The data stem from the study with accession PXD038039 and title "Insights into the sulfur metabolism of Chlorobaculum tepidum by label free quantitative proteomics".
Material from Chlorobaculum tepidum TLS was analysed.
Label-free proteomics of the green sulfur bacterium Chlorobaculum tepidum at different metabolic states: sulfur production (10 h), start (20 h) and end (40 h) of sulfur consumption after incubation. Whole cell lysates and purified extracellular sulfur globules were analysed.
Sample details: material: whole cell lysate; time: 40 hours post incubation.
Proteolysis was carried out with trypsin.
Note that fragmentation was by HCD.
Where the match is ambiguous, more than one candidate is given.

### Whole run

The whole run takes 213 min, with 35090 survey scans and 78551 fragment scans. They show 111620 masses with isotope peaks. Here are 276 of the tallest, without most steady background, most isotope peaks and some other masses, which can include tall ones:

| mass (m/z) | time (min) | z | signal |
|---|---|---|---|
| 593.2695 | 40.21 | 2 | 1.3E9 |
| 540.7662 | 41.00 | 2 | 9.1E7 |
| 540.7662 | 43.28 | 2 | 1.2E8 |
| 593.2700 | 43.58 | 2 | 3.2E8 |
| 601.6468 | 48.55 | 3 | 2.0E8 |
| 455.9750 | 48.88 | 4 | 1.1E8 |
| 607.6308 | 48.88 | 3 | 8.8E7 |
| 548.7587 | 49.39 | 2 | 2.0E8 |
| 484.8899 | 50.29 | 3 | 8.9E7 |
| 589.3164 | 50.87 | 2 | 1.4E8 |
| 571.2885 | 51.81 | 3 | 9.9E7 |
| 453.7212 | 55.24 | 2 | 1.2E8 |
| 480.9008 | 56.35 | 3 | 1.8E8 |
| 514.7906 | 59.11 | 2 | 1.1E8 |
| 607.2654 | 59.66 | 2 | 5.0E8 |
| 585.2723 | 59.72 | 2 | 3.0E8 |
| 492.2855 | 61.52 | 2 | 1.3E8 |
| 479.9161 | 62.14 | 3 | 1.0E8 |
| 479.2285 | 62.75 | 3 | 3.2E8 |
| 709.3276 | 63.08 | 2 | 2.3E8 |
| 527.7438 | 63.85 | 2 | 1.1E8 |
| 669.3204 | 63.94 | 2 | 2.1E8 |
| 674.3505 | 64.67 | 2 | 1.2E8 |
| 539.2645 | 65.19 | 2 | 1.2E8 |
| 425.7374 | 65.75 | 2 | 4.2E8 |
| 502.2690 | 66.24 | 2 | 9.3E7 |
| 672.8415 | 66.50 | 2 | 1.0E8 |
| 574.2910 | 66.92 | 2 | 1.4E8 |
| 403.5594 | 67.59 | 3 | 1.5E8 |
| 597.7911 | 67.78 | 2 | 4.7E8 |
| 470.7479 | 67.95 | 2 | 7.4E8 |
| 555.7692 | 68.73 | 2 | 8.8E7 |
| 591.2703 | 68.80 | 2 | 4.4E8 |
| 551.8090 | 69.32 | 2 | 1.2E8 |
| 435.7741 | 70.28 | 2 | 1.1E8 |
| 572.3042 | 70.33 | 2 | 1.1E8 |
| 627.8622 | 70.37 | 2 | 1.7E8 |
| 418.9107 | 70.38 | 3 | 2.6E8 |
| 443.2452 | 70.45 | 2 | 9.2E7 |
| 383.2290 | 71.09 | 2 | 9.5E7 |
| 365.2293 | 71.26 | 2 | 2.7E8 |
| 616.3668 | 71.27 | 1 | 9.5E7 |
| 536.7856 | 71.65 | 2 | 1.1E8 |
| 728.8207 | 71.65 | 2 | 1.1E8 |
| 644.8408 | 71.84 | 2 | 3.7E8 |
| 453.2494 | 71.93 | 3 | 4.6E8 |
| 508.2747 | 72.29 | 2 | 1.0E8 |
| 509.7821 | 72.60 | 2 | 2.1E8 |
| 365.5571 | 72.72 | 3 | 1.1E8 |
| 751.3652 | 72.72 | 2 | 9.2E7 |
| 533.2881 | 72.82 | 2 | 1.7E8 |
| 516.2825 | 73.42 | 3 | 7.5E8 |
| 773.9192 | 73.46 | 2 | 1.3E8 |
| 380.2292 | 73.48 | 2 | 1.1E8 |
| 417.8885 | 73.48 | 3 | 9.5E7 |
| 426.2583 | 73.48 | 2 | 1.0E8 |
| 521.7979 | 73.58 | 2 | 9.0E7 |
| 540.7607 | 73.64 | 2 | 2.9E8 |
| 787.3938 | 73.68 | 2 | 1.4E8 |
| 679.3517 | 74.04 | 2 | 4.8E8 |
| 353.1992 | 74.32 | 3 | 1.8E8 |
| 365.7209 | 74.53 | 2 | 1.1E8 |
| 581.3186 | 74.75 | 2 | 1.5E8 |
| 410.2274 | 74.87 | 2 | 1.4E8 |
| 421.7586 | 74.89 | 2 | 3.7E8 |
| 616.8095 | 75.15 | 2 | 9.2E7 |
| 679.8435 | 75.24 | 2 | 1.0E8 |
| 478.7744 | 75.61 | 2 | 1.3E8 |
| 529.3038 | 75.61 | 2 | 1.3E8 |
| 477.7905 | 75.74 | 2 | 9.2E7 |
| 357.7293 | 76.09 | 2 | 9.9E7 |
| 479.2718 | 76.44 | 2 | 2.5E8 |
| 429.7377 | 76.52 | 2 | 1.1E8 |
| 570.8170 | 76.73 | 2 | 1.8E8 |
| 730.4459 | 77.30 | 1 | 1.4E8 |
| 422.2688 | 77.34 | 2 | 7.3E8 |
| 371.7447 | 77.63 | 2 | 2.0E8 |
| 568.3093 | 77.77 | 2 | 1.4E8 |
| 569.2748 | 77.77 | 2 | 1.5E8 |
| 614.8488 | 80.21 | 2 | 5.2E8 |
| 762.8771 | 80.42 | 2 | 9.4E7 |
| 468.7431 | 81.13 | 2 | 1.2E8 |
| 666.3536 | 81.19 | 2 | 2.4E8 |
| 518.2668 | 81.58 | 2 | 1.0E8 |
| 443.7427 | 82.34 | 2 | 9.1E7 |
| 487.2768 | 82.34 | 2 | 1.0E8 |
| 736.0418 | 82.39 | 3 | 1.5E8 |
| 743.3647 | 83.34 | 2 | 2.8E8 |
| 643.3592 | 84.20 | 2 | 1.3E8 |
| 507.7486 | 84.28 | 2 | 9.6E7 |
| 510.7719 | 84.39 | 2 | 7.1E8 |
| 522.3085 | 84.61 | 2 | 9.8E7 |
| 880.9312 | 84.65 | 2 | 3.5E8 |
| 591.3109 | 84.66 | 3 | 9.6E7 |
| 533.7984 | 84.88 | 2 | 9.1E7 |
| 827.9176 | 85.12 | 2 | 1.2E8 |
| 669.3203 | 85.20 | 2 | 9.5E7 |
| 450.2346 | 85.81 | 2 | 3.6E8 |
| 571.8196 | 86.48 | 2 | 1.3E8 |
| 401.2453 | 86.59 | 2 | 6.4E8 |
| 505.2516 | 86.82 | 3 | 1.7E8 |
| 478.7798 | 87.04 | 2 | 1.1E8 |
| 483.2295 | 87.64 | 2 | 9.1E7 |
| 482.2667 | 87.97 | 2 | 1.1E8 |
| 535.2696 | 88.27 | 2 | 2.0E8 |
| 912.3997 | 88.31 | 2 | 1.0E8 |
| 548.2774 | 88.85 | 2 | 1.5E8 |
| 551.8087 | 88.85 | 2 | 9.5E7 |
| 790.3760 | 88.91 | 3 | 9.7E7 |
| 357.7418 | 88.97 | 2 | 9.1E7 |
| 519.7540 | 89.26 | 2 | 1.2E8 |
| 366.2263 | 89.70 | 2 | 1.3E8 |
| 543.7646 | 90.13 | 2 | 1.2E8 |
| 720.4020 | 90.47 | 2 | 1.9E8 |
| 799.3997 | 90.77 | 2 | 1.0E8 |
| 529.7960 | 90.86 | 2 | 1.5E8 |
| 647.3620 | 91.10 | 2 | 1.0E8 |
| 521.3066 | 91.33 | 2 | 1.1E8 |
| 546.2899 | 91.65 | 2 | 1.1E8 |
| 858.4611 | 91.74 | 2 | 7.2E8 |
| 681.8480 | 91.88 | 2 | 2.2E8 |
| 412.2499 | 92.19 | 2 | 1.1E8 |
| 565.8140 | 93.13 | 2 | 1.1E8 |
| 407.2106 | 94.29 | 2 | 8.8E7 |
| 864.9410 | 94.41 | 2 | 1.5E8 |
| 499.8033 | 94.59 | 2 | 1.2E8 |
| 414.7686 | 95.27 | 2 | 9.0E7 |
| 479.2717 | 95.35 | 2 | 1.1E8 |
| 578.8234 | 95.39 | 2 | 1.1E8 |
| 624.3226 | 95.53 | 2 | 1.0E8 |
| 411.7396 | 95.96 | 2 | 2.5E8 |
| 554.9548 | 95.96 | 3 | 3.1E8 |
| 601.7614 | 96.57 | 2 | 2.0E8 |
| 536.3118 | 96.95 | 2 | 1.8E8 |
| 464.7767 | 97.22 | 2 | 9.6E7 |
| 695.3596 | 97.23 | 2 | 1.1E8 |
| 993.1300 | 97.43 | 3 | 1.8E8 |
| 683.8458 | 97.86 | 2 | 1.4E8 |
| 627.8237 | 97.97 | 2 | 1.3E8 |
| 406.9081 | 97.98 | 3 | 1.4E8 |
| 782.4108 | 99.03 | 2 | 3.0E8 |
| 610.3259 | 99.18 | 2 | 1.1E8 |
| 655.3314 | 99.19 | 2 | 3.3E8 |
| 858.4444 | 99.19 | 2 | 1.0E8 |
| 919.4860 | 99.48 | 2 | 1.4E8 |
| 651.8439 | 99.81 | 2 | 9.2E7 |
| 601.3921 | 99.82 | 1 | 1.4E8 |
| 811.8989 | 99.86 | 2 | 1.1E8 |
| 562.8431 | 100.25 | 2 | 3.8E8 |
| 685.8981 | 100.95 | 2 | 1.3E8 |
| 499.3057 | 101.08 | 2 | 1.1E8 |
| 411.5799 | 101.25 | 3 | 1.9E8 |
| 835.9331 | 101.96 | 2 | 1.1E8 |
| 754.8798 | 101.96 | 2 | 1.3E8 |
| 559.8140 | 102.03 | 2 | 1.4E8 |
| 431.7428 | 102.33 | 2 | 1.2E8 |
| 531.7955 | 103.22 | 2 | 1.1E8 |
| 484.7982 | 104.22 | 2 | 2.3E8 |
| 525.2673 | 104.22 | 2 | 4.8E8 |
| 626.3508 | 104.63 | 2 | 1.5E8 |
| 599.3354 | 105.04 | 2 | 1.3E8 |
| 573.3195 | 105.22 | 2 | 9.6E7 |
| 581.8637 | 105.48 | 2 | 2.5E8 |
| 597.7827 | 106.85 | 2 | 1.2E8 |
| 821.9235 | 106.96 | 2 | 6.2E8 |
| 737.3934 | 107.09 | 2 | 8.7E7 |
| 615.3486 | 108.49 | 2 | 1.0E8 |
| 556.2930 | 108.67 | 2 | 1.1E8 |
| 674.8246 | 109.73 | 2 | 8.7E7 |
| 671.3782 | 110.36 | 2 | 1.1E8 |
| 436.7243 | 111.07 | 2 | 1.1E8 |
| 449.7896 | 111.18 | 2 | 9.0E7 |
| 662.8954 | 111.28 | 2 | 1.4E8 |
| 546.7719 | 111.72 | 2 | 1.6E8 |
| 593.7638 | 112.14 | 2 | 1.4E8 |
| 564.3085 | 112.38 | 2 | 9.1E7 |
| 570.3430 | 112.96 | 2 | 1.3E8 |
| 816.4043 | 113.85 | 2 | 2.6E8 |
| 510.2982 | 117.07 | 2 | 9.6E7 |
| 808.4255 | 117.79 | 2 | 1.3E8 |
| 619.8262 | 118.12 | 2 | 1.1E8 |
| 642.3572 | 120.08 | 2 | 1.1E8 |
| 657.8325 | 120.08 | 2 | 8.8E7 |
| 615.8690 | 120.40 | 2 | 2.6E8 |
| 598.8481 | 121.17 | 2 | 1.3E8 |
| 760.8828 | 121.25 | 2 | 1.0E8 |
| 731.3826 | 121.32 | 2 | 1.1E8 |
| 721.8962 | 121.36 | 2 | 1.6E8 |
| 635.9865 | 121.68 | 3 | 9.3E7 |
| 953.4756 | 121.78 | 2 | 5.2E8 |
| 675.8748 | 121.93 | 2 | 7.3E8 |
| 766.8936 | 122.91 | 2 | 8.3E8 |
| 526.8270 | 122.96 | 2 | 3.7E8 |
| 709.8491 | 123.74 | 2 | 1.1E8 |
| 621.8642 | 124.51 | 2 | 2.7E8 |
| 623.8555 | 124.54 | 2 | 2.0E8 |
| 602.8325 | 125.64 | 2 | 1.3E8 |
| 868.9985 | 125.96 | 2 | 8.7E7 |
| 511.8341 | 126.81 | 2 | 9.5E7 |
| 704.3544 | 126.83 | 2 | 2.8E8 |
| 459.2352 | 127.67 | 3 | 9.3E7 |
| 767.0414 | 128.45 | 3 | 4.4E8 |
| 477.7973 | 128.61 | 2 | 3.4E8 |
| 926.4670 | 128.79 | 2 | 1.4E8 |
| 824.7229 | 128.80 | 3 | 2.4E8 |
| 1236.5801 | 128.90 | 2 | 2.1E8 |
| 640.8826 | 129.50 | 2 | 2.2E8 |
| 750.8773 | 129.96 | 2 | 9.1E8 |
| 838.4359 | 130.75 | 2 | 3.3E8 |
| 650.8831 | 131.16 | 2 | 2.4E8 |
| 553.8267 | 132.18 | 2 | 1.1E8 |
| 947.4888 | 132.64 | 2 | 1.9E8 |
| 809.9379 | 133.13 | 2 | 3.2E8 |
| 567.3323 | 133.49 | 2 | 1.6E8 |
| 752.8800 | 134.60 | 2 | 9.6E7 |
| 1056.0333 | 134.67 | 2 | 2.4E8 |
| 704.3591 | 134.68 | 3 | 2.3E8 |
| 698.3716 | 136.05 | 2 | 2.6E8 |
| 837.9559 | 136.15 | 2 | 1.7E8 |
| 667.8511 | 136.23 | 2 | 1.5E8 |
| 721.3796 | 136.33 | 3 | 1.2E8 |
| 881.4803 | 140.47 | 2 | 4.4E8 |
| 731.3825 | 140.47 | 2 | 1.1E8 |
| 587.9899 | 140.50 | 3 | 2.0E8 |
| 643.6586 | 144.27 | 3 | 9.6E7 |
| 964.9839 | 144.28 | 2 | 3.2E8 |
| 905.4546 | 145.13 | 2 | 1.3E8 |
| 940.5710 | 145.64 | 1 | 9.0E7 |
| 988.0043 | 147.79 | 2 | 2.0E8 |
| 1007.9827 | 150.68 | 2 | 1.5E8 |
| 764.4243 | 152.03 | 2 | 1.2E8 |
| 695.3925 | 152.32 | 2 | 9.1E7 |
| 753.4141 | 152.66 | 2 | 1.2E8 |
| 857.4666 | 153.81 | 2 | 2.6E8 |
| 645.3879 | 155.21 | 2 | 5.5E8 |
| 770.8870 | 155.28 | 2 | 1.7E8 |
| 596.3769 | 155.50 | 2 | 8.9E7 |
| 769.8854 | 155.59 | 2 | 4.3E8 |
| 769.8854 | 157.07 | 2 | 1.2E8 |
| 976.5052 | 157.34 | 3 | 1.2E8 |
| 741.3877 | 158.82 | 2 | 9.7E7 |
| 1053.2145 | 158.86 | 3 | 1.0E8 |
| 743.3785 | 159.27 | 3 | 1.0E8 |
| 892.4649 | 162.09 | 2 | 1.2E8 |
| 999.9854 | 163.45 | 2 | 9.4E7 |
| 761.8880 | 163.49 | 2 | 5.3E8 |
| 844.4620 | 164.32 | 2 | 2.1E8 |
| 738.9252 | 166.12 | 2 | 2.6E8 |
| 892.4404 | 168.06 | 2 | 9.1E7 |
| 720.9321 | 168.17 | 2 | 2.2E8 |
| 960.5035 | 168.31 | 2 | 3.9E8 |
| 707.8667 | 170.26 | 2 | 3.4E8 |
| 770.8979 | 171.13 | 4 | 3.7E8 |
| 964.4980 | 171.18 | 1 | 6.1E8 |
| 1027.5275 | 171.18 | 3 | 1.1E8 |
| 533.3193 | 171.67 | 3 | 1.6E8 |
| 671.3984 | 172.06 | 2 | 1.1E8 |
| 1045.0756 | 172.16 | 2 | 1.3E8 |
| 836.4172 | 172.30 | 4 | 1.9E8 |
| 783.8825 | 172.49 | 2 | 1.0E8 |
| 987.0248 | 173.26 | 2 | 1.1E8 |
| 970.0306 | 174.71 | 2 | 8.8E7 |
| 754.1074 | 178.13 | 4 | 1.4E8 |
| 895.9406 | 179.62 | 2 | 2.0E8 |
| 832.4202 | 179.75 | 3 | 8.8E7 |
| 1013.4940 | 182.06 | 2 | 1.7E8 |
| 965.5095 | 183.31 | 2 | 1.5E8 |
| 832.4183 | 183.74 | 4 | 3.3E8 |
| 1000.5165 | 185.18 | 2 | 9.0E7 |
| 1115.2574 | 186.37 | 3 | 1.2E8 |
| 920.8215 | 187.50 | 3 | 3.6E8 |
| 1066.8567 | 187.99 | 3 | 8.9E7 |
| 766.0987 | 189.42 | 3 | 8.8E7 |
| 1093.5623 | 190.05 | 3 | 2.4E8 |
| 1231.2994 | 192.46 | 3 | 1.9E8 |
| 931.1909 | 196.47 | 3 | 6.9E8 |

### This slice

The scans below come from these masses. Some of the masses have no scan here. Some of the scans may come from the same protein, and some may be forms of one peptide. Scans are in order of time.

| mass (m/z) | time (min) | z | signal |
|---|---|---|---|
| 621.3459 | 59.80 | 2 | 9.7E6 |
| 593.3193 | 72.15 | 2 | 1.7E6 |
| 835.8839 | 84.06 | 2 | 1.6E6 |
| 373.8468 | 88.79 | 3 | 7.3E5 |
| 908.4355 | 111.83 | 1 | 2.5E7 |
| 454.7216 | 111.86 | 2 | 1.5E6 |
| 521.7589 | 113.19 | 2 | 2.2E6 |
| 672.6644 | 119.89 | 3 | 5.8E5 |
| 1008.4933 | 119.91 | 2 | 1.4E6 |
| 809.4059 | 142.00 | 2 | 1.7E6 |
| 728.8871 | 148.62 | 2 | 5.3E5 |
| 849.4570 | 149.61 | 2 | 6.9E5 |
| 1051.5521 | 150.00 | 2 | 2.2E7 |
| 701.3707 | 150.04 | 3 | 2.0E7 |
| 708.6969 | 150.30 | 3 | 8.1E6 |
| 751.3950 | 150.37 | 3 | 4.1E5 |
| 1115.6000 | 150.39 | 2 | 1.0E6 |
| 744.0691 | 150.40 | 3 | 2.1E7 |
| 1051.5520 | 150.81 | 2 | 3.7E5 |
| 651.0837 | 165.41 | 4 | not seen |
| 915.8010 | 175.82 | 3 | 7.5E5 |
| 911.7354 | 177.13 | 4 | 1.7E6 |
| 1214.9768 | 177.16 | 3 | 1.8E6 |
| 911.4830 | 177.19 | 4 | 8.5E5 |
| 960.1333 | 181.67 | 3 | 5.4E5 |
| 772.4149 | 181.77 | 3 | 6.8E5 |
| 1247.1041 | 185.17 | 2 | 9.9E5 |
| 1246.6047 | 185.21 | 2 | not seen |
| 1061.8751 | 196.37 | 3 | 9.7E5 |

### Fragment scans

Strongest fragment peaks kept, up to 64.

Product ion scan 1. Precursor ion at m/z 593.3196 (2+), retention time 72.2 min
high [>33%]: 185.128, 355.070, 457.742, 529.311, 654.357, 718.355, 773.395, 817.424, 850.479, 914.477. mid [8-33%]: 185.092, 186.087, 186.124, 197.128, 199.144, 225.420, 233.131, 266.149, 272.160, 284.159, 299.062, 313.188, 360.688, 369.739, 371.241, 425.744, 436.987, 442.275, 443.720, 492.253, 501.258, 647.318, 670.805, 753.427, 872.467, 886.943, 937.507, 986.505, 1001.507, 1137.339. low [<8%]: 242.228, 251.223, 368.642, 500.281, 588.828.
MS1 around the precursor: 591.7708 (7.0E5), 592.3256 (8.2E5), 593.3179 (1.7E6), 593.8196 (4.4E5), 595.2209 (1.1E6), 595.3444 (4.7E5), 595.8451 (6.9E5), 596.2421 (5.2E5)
What it could be:
1) LASPVAM(ox)EPVR (confident)
Ion assignments: 185.092 is internal SP, 185.128 is b2, 197.128 is internal PV, 266.149 is internal SPV-H2O, 272.160 is b3, 284.159 is internal SPV, 371.241 is y3, 425.744 is y8-CH4SO++, 457.742 is y8++, 492.253 is y9-H2O++, 500.281 is y4, 501.258 is y9++, 647.318 is y5, 654.357 is y6-CH4SO, 718.355 is y6, 753.427 is y7-CH4SO, 817.424 is y7, 850.479 is y8-CH4SO, 914.477 is y8, 937.507 is y9-CH4SO, 1001.507 is y9

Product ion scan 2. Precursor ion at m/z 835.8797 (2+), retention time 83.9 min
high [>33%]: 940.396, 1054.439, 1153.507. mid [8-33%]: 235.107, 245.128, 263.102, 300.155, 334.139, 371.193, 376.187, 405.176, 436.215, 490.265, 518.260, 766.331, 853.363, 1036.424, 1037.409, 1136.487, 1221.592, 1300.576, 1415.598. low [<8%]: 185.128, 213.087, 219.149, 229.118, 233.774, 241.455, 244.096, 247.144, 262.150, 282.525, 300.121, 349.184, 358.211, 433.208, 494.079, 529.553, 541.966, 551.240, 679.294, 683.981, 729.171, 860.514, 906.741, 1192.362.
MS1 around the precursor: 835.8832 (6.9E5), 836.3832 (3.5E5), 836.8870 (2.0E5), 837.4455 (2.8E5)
What it could be:
1) AALDFVNSSSQDSSSR (probable)
Ion assignments: 185.128 is internal AL, 219.149 is internal FV-CO, 229.118 is internal LD, 235.107 is internal DF-CO, 247.144 is internal FV, 262.150 is y2, 263.102 is internal DF, 300.155 is internal ALD, 349.184 is y3, 371.193 is b4, 376.187 is internal LDF, 436.215 is y4, 490.265 is a5, 518.260 is b5, 551.240 is y5, 679.294 is y6, 766.331 is y7, 853.363 is y8, 940.396 is y9, 1036.424 is y10-H2O, 1037.409 is y10-NH3, 1054.439 is y10, 1136.487 is y11-NH3, 1153.507 is y11, 1300.576 is y12, 1415.598 is y13

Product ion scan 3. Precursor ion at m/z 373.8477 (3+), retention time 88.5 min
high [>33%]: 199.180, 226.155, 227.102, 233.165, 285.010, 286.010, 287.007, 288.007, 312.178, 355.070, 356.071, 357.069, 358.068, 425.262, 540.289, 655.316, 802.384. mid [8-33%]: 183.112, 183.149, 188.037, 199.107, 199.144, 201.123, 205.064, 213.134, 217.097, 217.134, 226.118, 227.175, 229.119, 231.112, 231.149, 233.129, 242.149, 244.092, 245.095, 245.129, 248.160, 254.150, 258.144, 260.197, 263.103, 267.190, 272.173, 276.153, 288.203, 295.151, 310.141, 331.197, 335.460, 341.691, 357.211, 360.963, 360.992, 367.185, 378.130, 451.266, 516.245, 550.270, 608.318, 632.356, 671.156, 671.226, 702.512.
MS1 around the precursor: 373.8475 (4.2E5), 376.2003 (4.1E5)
What it could be:
1) GM(ox)LFDDLHR (confident)
Ion assignments: 205.064 is b2, 213.134 is y3++, 254.150 is b3-CH4SO, 295.151 is y2-NH3, 312.178 is y2, 378.130 is internal FDD, 425.262 is y3, 516.245 is b5-CH4SO, 540.289 is y4, 655.316 is y5, 802.384 is y6

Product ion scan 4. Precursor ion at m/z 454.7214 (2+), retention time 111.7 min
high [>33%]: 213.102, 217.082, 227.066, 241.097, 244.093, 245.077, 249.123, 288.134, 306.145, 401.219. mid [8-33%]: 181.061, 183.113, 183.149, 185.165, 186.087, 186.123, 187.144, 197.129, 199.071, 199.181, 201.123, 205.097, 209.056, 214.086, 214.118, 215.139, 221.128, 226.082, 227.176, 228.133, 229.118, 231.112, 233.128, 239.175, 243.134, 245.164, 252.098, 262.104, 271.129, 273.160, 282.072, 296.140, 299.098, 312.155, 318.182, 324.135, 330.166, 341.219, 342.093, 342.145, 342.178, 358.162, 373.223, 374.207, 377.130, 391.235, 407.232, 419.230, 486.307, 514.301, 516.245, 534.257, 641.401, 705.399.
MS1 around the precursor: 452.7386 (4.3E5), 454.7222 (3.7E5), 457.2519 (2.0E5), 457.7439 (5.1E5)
What it could be:
1) IGFTLDEN (probable)
Ion assignments: 244.093 is y2-H2O, 245.077 is y2-NH3, 262.104 is y2, 318.182 is b3, 377.130 is y3, 391.235 is a4, 401.219 is b4-H2O, 419.230 is b4, 514.301 is b5-H2O

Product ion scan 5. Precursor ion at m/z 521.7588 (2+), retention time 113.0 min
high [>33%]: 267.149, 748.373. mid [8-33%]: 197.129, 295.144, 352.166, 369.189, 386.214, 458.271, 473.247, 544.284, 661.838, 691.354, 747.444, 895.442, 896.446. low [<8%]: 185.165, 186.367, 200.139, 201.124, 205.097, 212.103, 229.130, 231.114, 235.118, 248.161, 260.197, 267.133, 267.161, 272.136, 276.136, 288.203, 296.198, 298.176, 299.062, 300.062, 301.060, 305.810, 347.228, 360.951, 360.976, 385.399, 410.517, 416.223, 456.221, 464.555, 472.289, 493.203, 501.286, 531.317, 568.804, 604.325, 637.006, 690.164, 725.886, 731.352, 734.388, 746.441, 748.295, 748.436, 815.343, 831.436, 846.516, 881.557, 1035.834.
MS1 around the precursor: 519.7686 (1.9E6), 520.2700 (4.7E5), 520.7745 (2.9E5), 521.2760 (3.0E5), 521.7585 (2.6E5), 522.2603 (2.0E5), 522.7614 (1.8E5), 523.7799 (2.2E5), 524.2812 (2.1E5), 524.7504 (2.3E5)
What it could be:
1) FFGFASPNR (confident)
Ion assignments: 205.097 is internal FG, 212.103 is internal PN, 267.149 is a2, 272.136 is y2-NH3, 276.136 is internal GFA, 295.144 is b2, 352.166 is b3, 369.189 is y3-NH3, 386.214 is y3, 456.221 is y4-NH3, 473.247 is y4, 544.284 is y5, 691.354 is y6, 731.352 is y7-NH3, 748.373 is y7, 895.442 is y8, 896.446 is y8 iso1

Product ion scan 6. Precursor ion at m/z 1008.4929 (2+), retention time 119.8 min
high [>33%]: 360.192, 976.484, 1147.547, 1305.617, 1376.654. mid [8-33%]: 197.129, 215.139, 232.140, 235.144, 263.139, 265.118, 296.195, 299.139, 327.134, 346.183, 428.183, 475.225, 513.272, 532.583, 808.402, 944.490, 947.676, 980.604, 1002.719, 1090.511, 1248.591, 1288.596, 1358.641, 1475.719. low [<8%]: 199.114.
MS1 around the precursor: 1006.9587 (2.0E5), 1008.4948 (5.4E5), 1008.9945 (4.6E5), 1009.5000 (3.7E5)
What it could be:
1) ITYYVAGTGNPASFVENGR (confident)
Ion assignments: 197.129 is b2-H2O, 215.139 is b2, 232.140 is y2, 235.144 is internal YV-CO, 263.139 is internal YV, 265.118 is internal TY, 299.139 is internal YY-CO, 327.134 is internal YY, 346.183 is y3, 360.192 is b3-H2O, 428.183 is internal TYY, 475.225 is y4, 808.402 is y7, 976.484 is y9, 1147.547 is y11, 1248.591 is y12, 1288.596 is y13-NH3, 1305.617 is y13, 1358.641 is y14-H2O, 1376.654 is y14, 1475.719 is y15

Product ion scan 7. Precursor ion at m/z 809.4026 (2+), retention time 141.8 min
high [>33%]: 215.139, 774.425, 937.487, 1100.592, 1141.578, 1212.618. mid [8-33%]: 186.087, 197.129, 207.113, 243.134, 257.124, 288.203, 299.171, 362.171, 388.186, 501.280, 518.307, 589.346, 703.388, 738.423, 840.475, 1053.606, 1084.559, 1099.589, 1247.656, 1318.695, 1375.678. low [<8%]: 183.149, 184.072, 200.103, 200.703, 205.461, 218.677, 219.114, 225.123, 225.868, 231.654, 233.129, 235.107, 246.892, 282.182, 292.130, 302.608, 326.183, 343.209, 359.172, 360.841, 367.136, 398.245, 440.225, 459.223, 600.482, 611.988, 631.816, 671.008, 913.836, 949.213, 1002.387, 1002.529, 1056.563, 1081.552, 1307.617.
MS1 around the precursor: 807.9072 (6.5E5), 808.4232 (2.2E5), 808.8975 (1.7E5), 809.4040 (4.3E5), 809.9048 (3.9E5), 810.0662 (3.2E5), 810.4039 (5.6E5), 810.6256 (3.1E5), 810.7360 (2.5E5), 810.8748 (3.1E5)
What it could be:
1) ELYAGFYANAPFVR (confident)
Ion assignments: 186.087 is internal AN, 207.113 is internal YA-CO, 215.139 is a2, 225.123 is b2-H2O, 235.107 is internal YA, 243.134 is b2, 257.124 is internal ANA, 292.130 is internal YAG, 388.186 is b3-H2O, 459.223 is b4-H2O, 501.280 is y4-NH3, 518.307 is y4, 589.346 is y5, 703.388 is y6, 774.425 is y7, 937.487 is y8, 1084.559 is y9, 1141.578 is y10, 1212.618 is y11, 1375.678 is y12

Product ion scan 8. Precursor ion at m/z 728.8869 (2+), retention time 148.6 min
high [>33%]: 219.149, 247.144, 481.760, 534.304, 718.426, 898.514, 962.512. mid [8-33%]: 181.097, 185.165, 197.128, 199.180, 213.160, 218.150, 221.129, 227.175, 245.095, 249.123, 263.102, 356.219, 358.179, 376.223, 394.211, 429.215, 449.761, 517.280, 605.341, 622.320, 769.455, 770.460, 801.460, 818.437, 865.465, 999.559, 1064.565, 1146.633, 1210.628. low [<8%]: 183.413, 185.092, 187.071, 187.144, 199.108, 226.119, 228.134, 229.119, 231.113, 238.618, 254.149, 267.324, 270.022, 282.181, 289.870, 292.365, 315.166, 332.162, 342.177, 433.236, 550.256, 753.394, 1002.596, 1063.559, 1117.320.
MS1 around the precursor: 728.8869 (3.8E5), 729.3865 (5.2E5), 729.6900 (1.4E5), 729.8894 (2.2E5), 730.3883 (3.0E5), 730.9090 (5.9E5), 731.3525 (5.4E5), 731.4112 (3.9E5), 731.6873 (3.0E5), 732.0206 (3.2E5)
What it could be:
1) FVFTPM(ox)IAPYVR (confident)
Ion assignments: 181.097 is internal TP-H2O, 199.108 is internal TP, 219.149 is a2, 221.129 is internal FT-CO, 231.113 is internal FT-H2O, 245.095 is internal PM(ox), 247.144 is b2, 249.123 is internal FT, 282.181 is internal IAP, 332.162 is internal M(ox)IA, 358.179 is internal PM(ox)I, 394.211 is b3, 429.215 is internal PM(ox)IA, 433.236 is y7++, 449.761 is y8-CH4SO++, 481.760 is y8++, 517.280 is y4-NH3, 534.304 is y4, 605.341 is y5, 718.426 is y6, 801.460 is y7-CH4SO, 865.465 is y7, 898.514 is y8-CH4SO, 962.512 is y8, 999.559 is y9-CH4SO, 1063.559 is y9, 1064.565 is y9 iso1, 1146.633 is y10-CH4SO, 1210.628 is y10

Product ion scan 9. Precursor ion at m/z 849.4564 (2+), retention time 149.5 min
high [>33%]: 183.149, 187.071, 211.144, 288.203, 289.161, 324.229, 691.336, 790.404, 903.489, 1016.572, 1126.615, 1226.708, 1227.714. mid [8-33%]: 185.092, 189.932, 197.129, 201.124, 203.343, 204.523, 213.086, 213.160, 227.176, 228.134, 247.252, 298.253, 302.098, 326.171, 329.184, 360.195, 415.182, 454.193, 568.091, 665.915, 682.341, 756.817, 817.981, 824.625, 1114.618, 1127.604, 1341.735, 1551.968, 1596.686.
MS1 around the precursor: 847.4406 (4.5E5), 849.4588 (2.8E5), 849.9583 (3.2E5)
What it could be:
1) GIGEDPIIIVSLSDNR (confident)
Ion assignments: 183.149 is internal PI-CO, 185.092 is internal DP-CO, 187.071 is internal GE, 201.124 is internal SL, 211.144 is internal PI, 213.086 is internal DP, 213.160 is internal IV, 227.176 is internal II, 228.134 is b3, 289.161 is y2, 302.098 is internal GED, 324.229 is internal PII, 326.171 is internal DPI, 415.182 is internal IGED, 454.193 is b5-H2O, 682.341 is b7, 691.336 is y6, 790.404 is y7, 903.489 is y8, 1016.572 is y9, 1226.708 is y11, 1227.714 is y11 iso1, 1341.735 is y12

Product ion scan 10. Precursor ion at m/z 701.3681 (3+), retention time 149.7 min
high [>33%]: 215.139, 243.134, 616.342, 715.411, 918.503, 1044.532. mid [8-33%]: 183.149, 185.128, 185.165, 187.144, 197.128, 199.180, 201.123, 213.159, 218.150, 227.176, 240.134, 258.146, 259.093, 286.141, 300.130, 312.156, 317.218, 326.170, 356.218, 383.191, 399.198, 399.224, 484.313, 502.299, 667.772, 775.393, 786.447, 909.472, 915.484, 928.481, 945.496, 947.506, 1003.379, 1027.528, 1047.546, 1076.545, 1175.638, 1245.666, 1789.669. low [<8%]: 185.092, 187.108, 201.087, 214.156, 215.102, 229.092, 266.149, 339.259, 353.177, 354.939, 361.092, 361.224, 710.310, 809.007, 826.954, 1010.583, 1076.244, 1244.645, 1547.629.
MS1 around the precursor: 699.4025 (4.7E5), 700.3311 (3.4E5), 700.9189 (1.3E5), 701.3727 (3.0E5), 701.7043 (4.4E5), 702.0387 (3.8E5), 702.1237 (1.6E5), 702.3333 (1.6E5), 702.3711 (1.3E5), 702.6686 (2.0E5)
What it could be:
1) LEIVGSSATSIEEAVNNAVAK (confident)
Ion assignments: 185.165 is internal IV-CO, 201.087 is internal EA, 201.123 is y2-NH3, 213.159 is internal IV, 215.139 is a2, 218.150 is y2, 229.092 is internal NN, 243.134 is b2, 259.093 is internal EE, 300.130 is internal NNA, 317.218 is y3, 356.218 is b3, 399.198 is internal AVNN, 399.224 is internal EIVG, 502.299 is y5, 616.342 is y6, 715.411 is y7, 786.447 is y8, 915.484 is y9, 945.496 is b10, 1044.532 is y10, 1244.645 is y12

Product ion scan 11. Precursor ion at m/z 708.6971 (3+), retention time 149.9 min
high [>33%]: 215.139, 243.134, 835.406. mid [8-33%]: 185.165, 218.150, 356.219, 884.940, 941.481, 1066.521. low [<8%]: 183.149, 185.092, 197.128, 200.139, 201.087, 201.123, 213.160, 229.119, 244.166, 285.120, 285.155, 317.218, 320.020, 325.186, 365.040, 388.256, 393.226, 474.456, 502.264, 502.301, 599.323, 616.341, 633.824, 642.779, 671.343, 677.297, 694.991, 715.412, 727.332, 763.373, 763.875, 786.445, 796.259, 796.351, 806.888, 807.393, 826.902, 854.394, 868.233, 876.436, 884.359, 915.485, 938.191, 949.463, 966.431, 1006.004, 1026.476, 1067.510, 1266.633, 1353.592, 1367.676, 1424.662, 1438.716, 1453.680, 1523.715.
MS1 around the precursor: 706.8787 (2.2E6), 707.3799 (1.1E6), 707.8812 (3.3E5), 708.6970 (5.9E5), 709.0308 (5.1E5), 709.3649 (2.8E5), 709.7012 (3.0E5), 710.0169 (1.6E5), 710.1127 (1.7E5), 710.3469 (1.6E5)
Against scan 10, this peptide measures about 21.99 Da heavier. Shared peaks include that scan's b3, y2, y3, y5, y6, y7, y8 and y9. Moved by the same mass: scan 10's y10 to 1066.521, y12 to 1266.633.
What it could be:
1) LEIVGSSATSIEEAVNNAVAK plus a sodium ion in place of a proton (+21.982 Da), site not determined (probable)
Ion assignments: 185.165 is internal IV-CO, 200.139 is y2-H2O, 201.087 is internal EA, 201.123 is y2-NH3, 213.160 is internal IV, 215.139 is a2, 218.150 is y2, 243.134 is b2, 285.155 is internal AVN, 317.218 is y3, 356.219 is b3, 388.256 is y4, 502.301 is y5, 599.323 is y6-NH3, 616.341 is y6, 633.824 is y12++, 715.412 is y7, 763.373 is y15++, 763.875 is y15++ iso1, 786.445 is y8, 806.888 is y16++, 807.393 is y16++ iso1, 826.902 is y17-NH3++, 835.406 is y17++, 876.436 is y18-NH3++, 884.940 is y18++, 915.485 is y9, 941.481 is y19++, 1006.004 is y20++, 1066.521 is y10, 1266.633 is y12, 1367.676 is y13, 1438.716 is y14

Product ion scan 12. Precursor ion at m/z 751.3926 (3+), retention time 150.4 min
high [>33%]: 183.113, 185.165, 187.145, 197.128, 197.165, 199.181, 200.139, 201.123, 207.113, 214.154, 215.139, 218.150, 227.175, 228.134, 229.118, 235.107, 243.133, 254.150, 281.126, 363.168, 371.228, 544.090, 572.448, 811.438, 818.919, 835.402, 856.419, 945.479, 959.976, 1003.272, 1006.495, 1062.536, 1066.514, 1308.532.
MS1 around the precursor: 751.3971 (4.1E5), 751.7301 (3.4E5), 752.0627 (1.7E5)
What it could be:
1) KLEIVGSSATSIEEAVNNAVAK with a sodium ion in place of a proton (+21.982 Da) (unlocalised) (possible)
Ion assignments: 200.139 is y2-H2O, 201.123 is y2-NH3, 218.150 is y2, 371.228 is b3, 818.919 is b16++, 835.402 is y17++, 959.976 is b19-NH3++, 1062.536 is y21++, 1066.514 is y10

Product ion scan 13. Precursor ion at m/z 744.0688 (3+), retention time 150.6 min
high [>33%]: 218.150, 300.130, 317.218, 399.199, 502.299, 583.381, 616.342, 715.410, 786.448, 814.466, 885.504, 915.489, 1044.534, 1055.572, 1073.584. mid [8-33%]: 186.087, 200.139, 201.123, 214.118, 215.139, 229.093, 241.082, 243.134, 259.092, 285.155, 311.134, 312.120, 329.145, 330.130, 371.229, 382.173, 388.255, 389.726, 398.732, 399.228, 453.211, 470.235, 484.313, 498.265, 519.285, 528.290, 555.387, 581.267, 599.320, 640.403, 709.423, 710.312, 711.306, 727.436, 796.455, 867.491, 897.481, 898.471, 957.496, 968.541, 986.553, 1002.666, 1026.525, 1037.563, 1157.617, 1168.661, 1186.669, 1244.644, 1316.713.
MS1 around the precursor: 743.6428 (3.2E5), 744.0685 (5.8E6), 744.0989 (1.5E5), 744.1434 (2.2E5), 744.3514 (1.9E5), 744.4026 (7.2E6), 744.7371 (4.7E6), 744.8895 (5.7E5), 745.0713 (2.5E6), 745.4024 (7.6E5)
Against scan 10, the neutral mass is about 128.10 Da heavier. The peaks in common include that scan's y3, y5, y6, y7, y8, y9, y10 and y12. Moved by the same mass: scan 10's b2 to 371.229 (b3 here), b3 to 484.313 (b4 here), b10 to 1073.584 (b11 here).
What it could be:
1) KLEIVGSSATSIEEAVNNAVAK (confident)
Ion assignments: 186.087 is internal NA, 200.139 is y2-H2O, 201.123 is y2-NH3, 214.118 is internal VN, 215.139 is internal LE-CO, 218.150 is y2, 229.093 is internal NN, 241.082 is internal EE-H2O, 243.134 is internal LE, 259.092 is internal EE, 285.155 is internal AVN, 300.130 is internal NNA, 312.120 is internal EEA-H2O, 317.218 is y3, 330.130 is internal EEA, 371.229 is b3, 388.255 is y4, 398.732 is b8-H2O++, 399.199 is internal AVNN, 399.228 is b8-NH3++, 484.313 is b4, 502.299 is y5, 528.290 is b11-H2O++, 555.387 is a5, 583.381 is b5, 599.320 is y6-NH3, 616.342 is y6, 640.403 is b6, 709.423 is b7-H2O, 715.410 is y7, 727.436 is b7, 786.448 is y8, 796.455 is b8-H2O, 814.466 is b8, 867.491 is b9-H2O, 885.504 is b9, 897.481 is y9-H2O, 898.471 is y9-NH3, 915.489 is y9, 957.496 is b19++, 968.541 is b10-H2O, 986.553 is b10, 1026.525 is y10-H2O, 1044.534 is y10, 1055.572 is b11-H2O, 1073.584 is b11, 1157.617 is y11, 1168.661 is b12-H2O, 1186.669 is b12, 1244.644 is y12

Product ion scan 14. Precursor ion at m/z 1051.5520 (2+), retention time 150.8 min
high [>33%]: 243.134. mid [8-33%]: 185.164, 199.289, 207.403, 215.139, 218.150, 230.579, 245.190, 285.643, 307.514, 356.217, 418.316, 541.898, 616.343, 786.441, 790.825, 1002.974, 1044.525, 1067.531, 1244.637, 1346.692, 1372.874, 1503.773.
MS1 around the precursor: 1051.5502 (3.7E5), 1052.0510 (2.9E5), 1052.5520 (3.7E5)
Same neutral mass as scan 10, in a different charge state. Recurring here: scan 10's b2, b3, y2, y6, y8, y10 and y12.
What it could be:
1) LEIVGSSATSIEEAVNNAVAK (probable)
Ion assignments: 215.139 is a2, 218.150 is y2, 243.134 is b2, 356.217 is b3, 616.343 is y6, 786.441 is y8, 1044.525 is y10, 1244.637 is y12, 1503.773 is y15

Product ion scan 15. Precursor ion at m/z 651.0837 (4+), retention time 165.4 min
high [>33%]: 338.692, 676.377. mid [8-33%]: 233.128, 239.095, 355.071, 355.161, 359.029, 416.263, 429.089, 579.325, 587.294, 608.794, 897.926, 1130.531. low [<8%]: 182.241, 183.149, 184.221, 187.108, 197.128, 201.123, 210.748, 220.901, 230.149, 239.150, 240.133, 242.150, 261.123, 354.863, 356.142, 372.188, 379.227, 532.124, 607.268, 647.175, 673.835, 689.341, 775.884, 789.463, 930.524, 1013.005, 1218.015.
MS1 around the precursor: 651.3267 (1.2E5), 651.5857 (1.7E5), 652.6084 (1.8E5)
What it could be:
1) QKDPDVIEGHNIFGFDLPYLQR (probable)
Ion assignments: 233.128 is internal PY-CO, 239.150 is b2-H2O, 240.133 is b2-NH3, 242.150 is internal LQ, 261.123 is internal PY, 338.692 is y5++, 355.161 is b3-NH3, 372.188 is b3, 416.263 is y3, 579.325 is y4, 673.835 is b12++, 676.377 is y5, 775.884 is b14++, 789.463 is y6, 897.926 is b16-H2O++

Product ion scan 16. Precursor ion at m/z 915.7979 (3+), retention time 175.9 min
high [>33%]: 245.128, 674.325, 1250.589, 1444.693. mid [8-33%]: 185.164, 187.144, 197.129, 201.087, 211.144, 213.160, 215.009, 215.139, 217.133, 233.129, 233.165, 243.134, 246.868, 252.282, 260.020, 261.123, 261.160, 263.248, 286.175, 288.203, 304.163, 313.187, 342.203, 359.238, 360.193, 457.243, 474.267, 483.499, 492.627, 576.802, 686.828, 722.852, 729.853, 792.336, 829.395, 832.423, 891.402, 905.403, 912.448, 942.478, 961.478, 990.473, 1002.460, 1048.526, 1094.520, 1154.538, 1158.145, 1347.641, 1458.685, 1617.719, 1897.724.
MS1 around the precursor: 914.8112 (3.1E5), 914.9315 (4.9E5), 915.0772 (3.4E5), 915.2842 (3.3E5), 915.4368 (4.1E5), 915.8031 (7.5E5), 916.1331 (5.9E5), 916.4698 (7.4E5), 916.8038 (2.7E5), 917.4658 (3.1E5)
What it could be:
1) VIEVDTDGIFLVPPPYVVTEEEER (probable)
Ion assignments: 185.164 is a2, 197.129 is internal VP, 213.160 is b2, 215.139 is internal IE-CO, 233.129 is internal PY-CO, 233.165 is internal IF-CO, 243.134 is internal IE, 261.123 is internal PY, 261.160 is internal IF, 304.163 is y2, 342.203 is b3, 360.193 is internal PYV, 457.243 is internal PPYV, 674.325 is y11++, 722.852 is y12++, 792.336 is y6, 829.395 is b8, 891.402 is y7, 942.478 is b9, 990.473 is y8, 1250.589 is y10, 1347.641 is y11, 1444.693 is y12

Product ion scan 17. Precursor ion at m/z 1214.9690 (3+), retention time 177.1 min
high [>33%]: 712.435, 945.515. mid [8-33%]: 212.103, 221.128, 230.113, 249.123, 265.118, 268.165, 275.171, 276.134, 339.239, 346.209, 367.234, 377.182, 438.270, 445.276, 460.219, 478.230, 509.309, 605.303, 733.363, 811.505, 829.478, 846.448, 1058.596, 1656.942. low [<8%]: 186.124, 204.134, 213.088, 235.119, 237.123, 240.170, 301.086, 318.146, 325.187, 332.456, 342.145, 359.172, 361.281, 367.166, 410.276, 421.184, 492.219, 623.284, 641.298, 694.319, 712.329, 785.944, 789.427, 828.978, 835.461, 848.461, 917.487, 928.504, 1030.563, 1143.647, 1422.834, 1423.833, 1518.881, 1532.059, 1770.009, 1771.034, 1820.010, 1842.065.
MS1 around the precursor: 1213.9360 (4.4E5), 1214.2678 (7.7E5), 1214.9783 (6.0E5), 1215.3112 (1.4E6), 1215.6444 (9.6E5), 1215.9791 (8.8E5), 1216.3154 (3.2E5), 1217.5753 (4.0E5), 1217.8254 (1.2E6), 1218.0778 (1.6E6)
What it could be:
1) TFQTYAGQTNSDVYLLALPHGEALQLVPGIVAAGK (probable)
Ion assignments: 186.124 is y2-H2O, 204.134 is y2, 212.103 is internal QT-H2O, 221.128 is a2, 230.113 is internal QT, 235.119 is internal PH, 237.123 is internal TY-CO, 249.123 is b2, 265.118 is internal TY, 268.165 is internal PGI, 275.171 is y3, 276.134 is internal FQ, 346.209 is y4, 359.172 is b3-H2O, 367.234 is internal LVPG, 377.182 is b3, 421.184 is internal PHGE, 438.270 is internal QLVP, 445.276 is y5, 460.219 is b4-H2O, 478.230 is b4, 492.219 is internal PHGEA, 509.309 is internal PGIVAA, 605.303 is internal PHGEAL, 623.284 is b5-H2O, 641.298 is b5, 694.319 is b6-H2O, 712.329 is b6, 712.435 is y8, 811.505 is y9, 828.978 is y17++, 1422.834 is y15, 1423.833 is y15 iso1, 1656.942 is y17

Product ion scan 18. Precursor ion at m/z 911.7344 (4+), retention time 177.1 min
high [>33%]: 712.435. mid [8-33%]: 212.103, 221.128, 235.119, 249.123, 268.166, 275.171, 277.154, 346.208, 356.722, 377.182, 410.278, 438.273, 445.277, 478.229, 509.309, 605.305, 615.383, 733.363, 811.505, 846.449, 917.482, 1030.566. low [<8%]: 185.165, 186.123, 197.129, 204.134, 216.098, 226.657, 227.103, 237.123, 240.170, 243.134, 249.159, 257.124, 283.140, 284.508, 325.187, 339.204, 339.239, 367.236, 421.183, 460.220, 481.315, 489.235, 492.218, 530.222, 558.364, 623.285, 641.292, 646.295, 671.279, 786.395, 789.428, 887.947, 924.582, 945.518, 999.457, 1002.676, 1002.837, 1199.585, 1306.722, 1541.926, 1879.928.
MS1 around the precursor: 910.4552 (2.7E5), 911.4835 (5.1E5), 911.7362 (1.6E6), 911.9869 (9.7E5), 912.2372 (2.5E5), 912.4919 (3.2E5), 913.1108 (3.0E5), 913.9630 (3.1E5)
What it could be:
1) TFQTYAGQTNSDVYLLALPHGEALQLVPGIVAAGK via the M+1 peak (probable)
Ion assignments: 186.123 is y2-H2O, 197.129 is internal VP, 204.134 is y2, 216.098 is internal TN, 221.128 is a2, 235.119 is internal PH, 249.123 is b2, 249.159 is internal YL-CO, 257.124 is internal AGQ, 268.166 is internal PGI, 275.171 is y3, 277.154 is internal YL, 346.208 is y4, 356.722 is y8++, 367.236 is internal LVPG, 377.182 is b3, 421.183 is internal PHGE, 438.273 is internal QLVP, 445.277 is y5, 460.220 is b4-H2O, 478.229 is b4, 492.218 is internal PHGEA, 509.309 is internal PGIVAA, 558.364 is y6, 605.305 is internal PHGEAL, 615.383 is y7, 623.285 is b5-H2O, 641.292 is b5, 712.435 is y8, 811.505 is y9, 924.582 is y10

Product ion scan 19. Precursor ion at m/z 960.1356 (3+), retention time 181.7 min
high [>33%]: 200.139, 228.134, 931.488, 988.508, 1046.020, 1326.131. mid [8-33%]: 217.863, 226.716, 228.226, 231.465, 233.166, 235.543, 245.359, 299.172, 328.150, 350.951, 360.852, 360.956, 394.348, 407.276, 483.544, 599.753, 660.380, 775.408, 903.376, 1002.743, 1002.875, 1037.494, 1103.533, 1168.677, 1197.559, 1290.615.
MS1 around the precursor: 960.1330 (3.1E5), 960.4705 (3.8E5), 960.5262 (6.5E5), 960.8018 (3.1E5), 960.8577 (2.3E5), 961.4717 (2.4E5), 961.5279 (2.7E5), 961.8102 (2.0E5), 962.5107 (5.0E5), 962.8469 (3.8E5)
What it could be:
1) NIASTWDDNPETLLAYALDDVRETR (probable)
Ion assignments: 200.139 is a2, 228.134 is b2, 299.172 is b3, 328.150 is internal PET, 660.380 is y5, 775.408 is y6, 903.376 is b8, 931.488 is y16++, 988.508 is y17++, 1046.020 is y18++, 1103.533 is y19++, 1290.615 is y22++, 1326.131 is y23++

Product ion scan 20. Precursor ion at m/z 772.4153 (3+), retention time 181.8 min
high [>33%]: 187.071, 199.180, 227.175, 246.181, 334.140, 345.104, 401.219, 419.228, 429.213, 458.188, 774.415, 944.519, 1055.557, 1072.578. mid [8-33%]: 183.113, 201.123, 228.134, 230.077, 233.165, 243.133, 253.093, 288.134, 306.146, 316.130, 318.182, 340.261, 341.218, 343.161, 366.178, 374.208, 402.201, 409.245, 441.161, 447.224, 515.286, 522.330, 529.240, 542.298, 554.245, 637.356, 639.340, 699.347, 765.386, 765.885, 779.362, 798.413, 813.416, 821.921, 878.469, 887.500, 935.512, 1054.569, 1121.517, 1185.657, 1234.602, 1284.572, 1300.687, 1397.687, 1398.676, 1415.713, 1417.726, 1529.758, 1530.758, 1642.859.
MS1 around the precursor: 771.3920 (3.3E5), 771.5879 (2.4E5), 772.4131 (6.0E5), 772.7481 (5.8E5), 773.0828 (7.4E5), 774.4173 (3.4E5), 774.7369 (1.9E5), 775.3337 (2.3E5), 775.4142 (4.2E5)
What it could be:
1) EGFILLLNDDIQGLHDLYVK (confident)
Ion assignments: 187.071 is b2, 199.180 is internal IL-CO, 227.175 is internal IL, 228.134 is internal LN, 230.077 is internal ND, 246.181 is y2, 253.093 is internal HD, 306.146 is a3, 316.130 is b3-H2O, 318.182 is internal GFI, 334.140 is b3, 340.261 is internal ILL, 341.218 is internal LLN, 343.161 is internal LND, 345.104 is internal NDD, 366.178 is internal LHD, 409.245 is y3, 419.228 is a4, 429.213 is b4-H2O, 447.224 is b4, 458.188 is internal LNDD, 522.330 is y4, 529.240 is internal HDLY, 542.298 is b5-H2O, 637.356 is y5, 765.386 is y13++, 765.885 is y13++ iso1, 774.415 is y6, 813.416 is y14-NH3++, 821.921 is y14++, 878.469 is y15++, 887.500 is y7, 944.519 is y8, 1054.569 is y9-H2O, 1055.557 is y9-NH3, 1072.578 is y9, 1185.657 is y10, 1300.687 is y11, 1415.713 is y12, 1529.758 is y13, 1530.758 is y13 iso1

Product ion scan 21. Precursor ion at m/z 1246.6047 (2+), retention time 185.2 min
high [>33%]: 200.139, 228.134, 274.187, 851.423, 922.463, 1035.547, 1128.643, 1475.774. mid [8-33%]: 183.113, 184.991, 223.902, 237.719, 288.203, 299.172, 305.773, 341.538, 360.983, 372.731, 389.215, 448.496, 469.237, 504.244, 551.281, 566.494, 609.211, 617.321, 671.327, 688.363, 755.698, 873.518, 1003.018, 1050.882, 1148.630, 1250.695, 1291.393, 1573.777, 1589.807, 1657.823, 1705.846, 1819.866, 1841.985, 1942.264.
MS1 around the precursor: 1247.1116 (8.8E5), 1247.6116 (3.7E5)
Against scan 19, the neutral mass is about 386.19 Da lighter. The peaks in common include that scan's b2 and b3. Shifted by that mass: scan 19's y5 to 274.187 (y2 here), y6 to 389.215 (y3 here).
What it could be:
1) NIASTWDDNPETLLAYALDDVR (confident)
Ion assignments: 200.139 is a2, 228.134 is b2, 274.187 is y2, 299.172 is b3, 389.215 is y3, 469.237 is b5-H2O, 504.244 is y4, 617.321 is y5, 688.363 is y6, 851.423 is y7, 922.463 is y8, 1035.547 is y9, 1148.630 is y10, 1475.774 is y13, 1589.807 is y14, 1819.866 is y16

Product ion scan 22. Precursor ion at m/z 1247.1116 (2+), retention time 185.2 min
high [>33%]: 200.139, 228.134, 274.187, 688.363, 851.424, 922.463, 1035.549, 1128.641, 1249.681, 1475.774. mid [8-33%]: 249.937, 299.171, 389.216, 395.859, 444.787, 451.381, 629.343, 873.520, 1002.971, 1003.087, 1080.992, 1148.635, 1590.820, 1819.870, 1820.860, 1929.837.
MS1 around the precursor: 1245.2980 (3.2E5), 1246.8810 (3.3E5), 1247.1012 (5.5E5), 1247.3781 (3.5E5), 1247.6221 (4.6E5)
What it could be:
1) NIASTWDDNPETLLAYALDDVR via the M+1 peak (likely)
2) NIASTWDDN(deam)PETLLAYALDDVR (unlikely)
Deamidation and a 13C precursor both add about 1 Da.
Ion assignments, taking the likeliest candidate: 200.139 is a2, 228.134 is b2, 274.187 is y2, 299.171 is b3, 389.216 is y3, 688.363 is y6, 851.424 is y7, 922.463 is y8, 1035.549 is y9, 1148.635 is y10, 1249.681 is y11, 1475.774 is y13, 1819.870 is y16, 1820.860 is y16 iso1

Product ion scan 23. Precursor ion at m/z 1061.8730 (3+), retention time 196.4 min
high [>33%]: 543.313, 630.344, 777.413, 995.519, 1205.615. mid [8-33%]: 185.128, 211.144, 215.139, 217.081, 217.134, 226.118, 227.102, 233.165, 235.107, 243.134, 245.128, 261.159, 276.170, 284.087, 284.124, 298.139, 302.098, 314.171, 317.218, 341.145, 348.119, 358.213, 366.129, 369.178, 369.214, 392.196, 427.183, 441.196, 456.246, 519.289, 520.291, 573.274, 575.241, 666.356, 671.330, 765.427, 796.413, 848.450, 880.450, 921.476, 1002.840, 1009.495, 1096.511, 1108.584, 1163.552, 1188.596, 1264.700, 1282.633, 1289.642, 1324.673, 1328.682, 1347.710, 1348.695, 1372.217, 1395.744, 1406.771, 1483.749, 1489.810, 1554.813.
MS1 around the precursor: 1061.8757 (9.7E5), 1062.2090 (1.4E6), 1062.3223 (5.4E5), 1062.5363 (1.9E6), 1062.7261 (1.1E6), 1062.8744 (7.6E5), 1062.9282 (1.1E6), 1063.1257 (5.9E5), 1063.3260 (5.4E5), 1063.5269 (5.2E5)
What it could be:
1) FLPFFKPQDFSSIFSADTLFAFSPEGIK (probable)
Ion assignments: 233.165 is a2, 261.159 is b2, 284.124 is internal PEG, 317.218 is y3, 341.145 is internal PQD, 358.213 is b3, 392.196 is internal PFF, 520.291 is internal PFFK, 543.313 is y5, 575.241 is internal PQDFS, 630.344 is y6, 777.413 is y7, 848.450 is y8, 995.519 is y9, 1324.673 is y12

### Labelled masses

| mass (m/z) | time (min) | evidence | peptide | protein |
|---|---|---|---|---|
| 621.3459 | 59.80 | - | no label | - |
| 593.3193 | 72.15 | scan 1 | LASPVAM(ox)EPVR | argC |
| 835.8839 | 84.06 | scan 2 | AALDFVNSSSQDSSSR | DNA-directed DNA polymerase (Q8KA84) |
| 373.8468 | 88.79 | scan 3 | GM(ox)LFDDLHR | DNA-directed DNA polymerase (Q8KA84) |
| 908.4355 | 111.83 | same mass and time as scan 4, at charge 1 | IGFTLDEN | Dodecin (Q8KAD4) |
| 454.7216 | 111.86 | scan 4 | IGFTLDEN | Dodecin (Q8KAD4) |
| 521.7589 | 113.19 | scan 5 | FFGFASPNR | DNA-directed DNA polymerase (Q8KA84) |
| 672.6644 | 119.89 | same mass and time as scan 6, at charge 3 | ITYYVAGTGNPASFVENGR | DNA-directed DNA polymerase (Q8KA84) |
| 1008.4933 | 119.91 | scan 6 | ITYYVAGTGNPASFVENGR | DNA-directed DNA polymerase (Q8KA84) |
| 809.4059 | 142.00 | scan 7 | ELYAGFYANAPFVR | argC |
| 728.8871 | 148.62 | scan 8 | FVFTPM(ox)IAPYVR | argC |
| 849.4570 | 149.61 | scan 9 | GIGEDPIIIVSLSDNR | DNA-directed DNA polymerase (Q8KA84) |
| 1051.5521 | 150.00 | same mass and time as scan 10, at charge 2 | LEIVGSSATSIEEAVNNAVAK | Dodecin (Q8KAD4) |
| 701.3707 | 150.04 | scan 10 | LEIVGSSATSIEEAVNNAVAK | Dodecin (Q8KAD4) |
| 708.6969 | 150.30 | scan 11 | LEIVGSSATSIEEAVNNAVAK with a sodium ion in place of a proton (+21.982 Da); the site is not settled | Dodecin (Q8KAD4) |
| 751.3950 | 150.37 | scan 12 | KLEIVGSSATSIEEAVNNAVAK + a sodium ion in place of a proton (+21.982 Da) (site open) (only a guess) | Dodecin (Q8KAD4), if the peptide is right |
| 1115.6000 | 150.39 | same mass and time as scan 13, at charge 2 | KLEIVGSSATSIEEAVNNAVAK | Dodecin (Q8KAD4) |
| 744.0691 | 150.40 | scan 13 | KLEIVGSSATSIEEAVNNAVAK | Dodecin (Q8KAD4) |
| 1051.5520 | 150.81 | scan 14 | LEIVGSSATSIEEAVNNAVAK | Dodecin (Q8KAD4) |
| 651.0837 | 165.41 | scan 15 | QKDPDVIEGHNIFGFDLPYLQR | DNA-directed DNA polymerase (Q8KA84) |
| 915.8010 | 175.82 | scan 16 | VIEVDTDGIFLVPPPYVVTEEEER | DNA-directed DNA polymerase (Q8KA84) |
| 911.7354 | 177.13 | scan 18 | TFQTYAGQTNSDVYLLALPHGEALQLVPGIVAAGK via the M+1 peak | argC |
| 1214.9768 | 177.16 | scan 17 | TFQTYAGQTNSDVYLLALPHGEALQLVPGIVAAGK | argC |
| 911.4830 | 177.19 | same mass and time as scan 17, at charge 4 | TFQTYAGQTNSDVYLLALPHGEALQLVPGIVAAGK | argC |
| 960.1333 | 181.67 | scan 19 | NIASTWDDNPETLLAYALDDVRETR | DNA-directed DNA polymerase (Q8KA84) |
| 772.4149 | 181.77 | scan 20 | EGFILLLNDDIQGLHDLYVK | DNA-directed DNA polymerase (Q8KA84) |
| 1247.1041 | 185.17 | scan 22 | NIASTWDDNPETLLAYALDDVR via the M+1 peak (uncertain) | DNA-directed DNA polymerase (Q8KA84) |
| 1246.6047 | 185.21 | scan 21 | NIASTWDDNPETLLAYALDDVR | DNA-directed DNA polymerase (Q8KA84) |
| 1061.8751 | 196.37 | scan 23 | FLPFFKPQDFSSIFSADTLFAFSPEGIK | DNA-directed DNA polymerase (Q8KA84) |

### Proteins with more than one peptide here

- Scans 1, 7, 8, 17 and 18: 4 peptides of N-acetyl-gamma-glutamyl-phosphate reductase (argC, Q8KDE3). These scans cover residues 63-97, 233-244 and 254-278 of its 341 residues.
- Scans 2, 3, 5, 6, 9, 15, 16, 19, 20, 21, 22 and 23: 11 peptides of DNA-directed DNA polymerase (CT2284, Q8KA84). These scans cover residues 108-123, 158-166, 185-200, 226-247, 319-327, 334-358, 548-571, 635-654, 713-731 and 759-786 of its 806 residues.
- Scans 4, 10, 11, 13 and 14: 3 peptides of Dodecin (CT2229, Q8KAD4). These scans cover residues 8-29 and 63-70 of its 70 residues. Scan 12 may belong here too.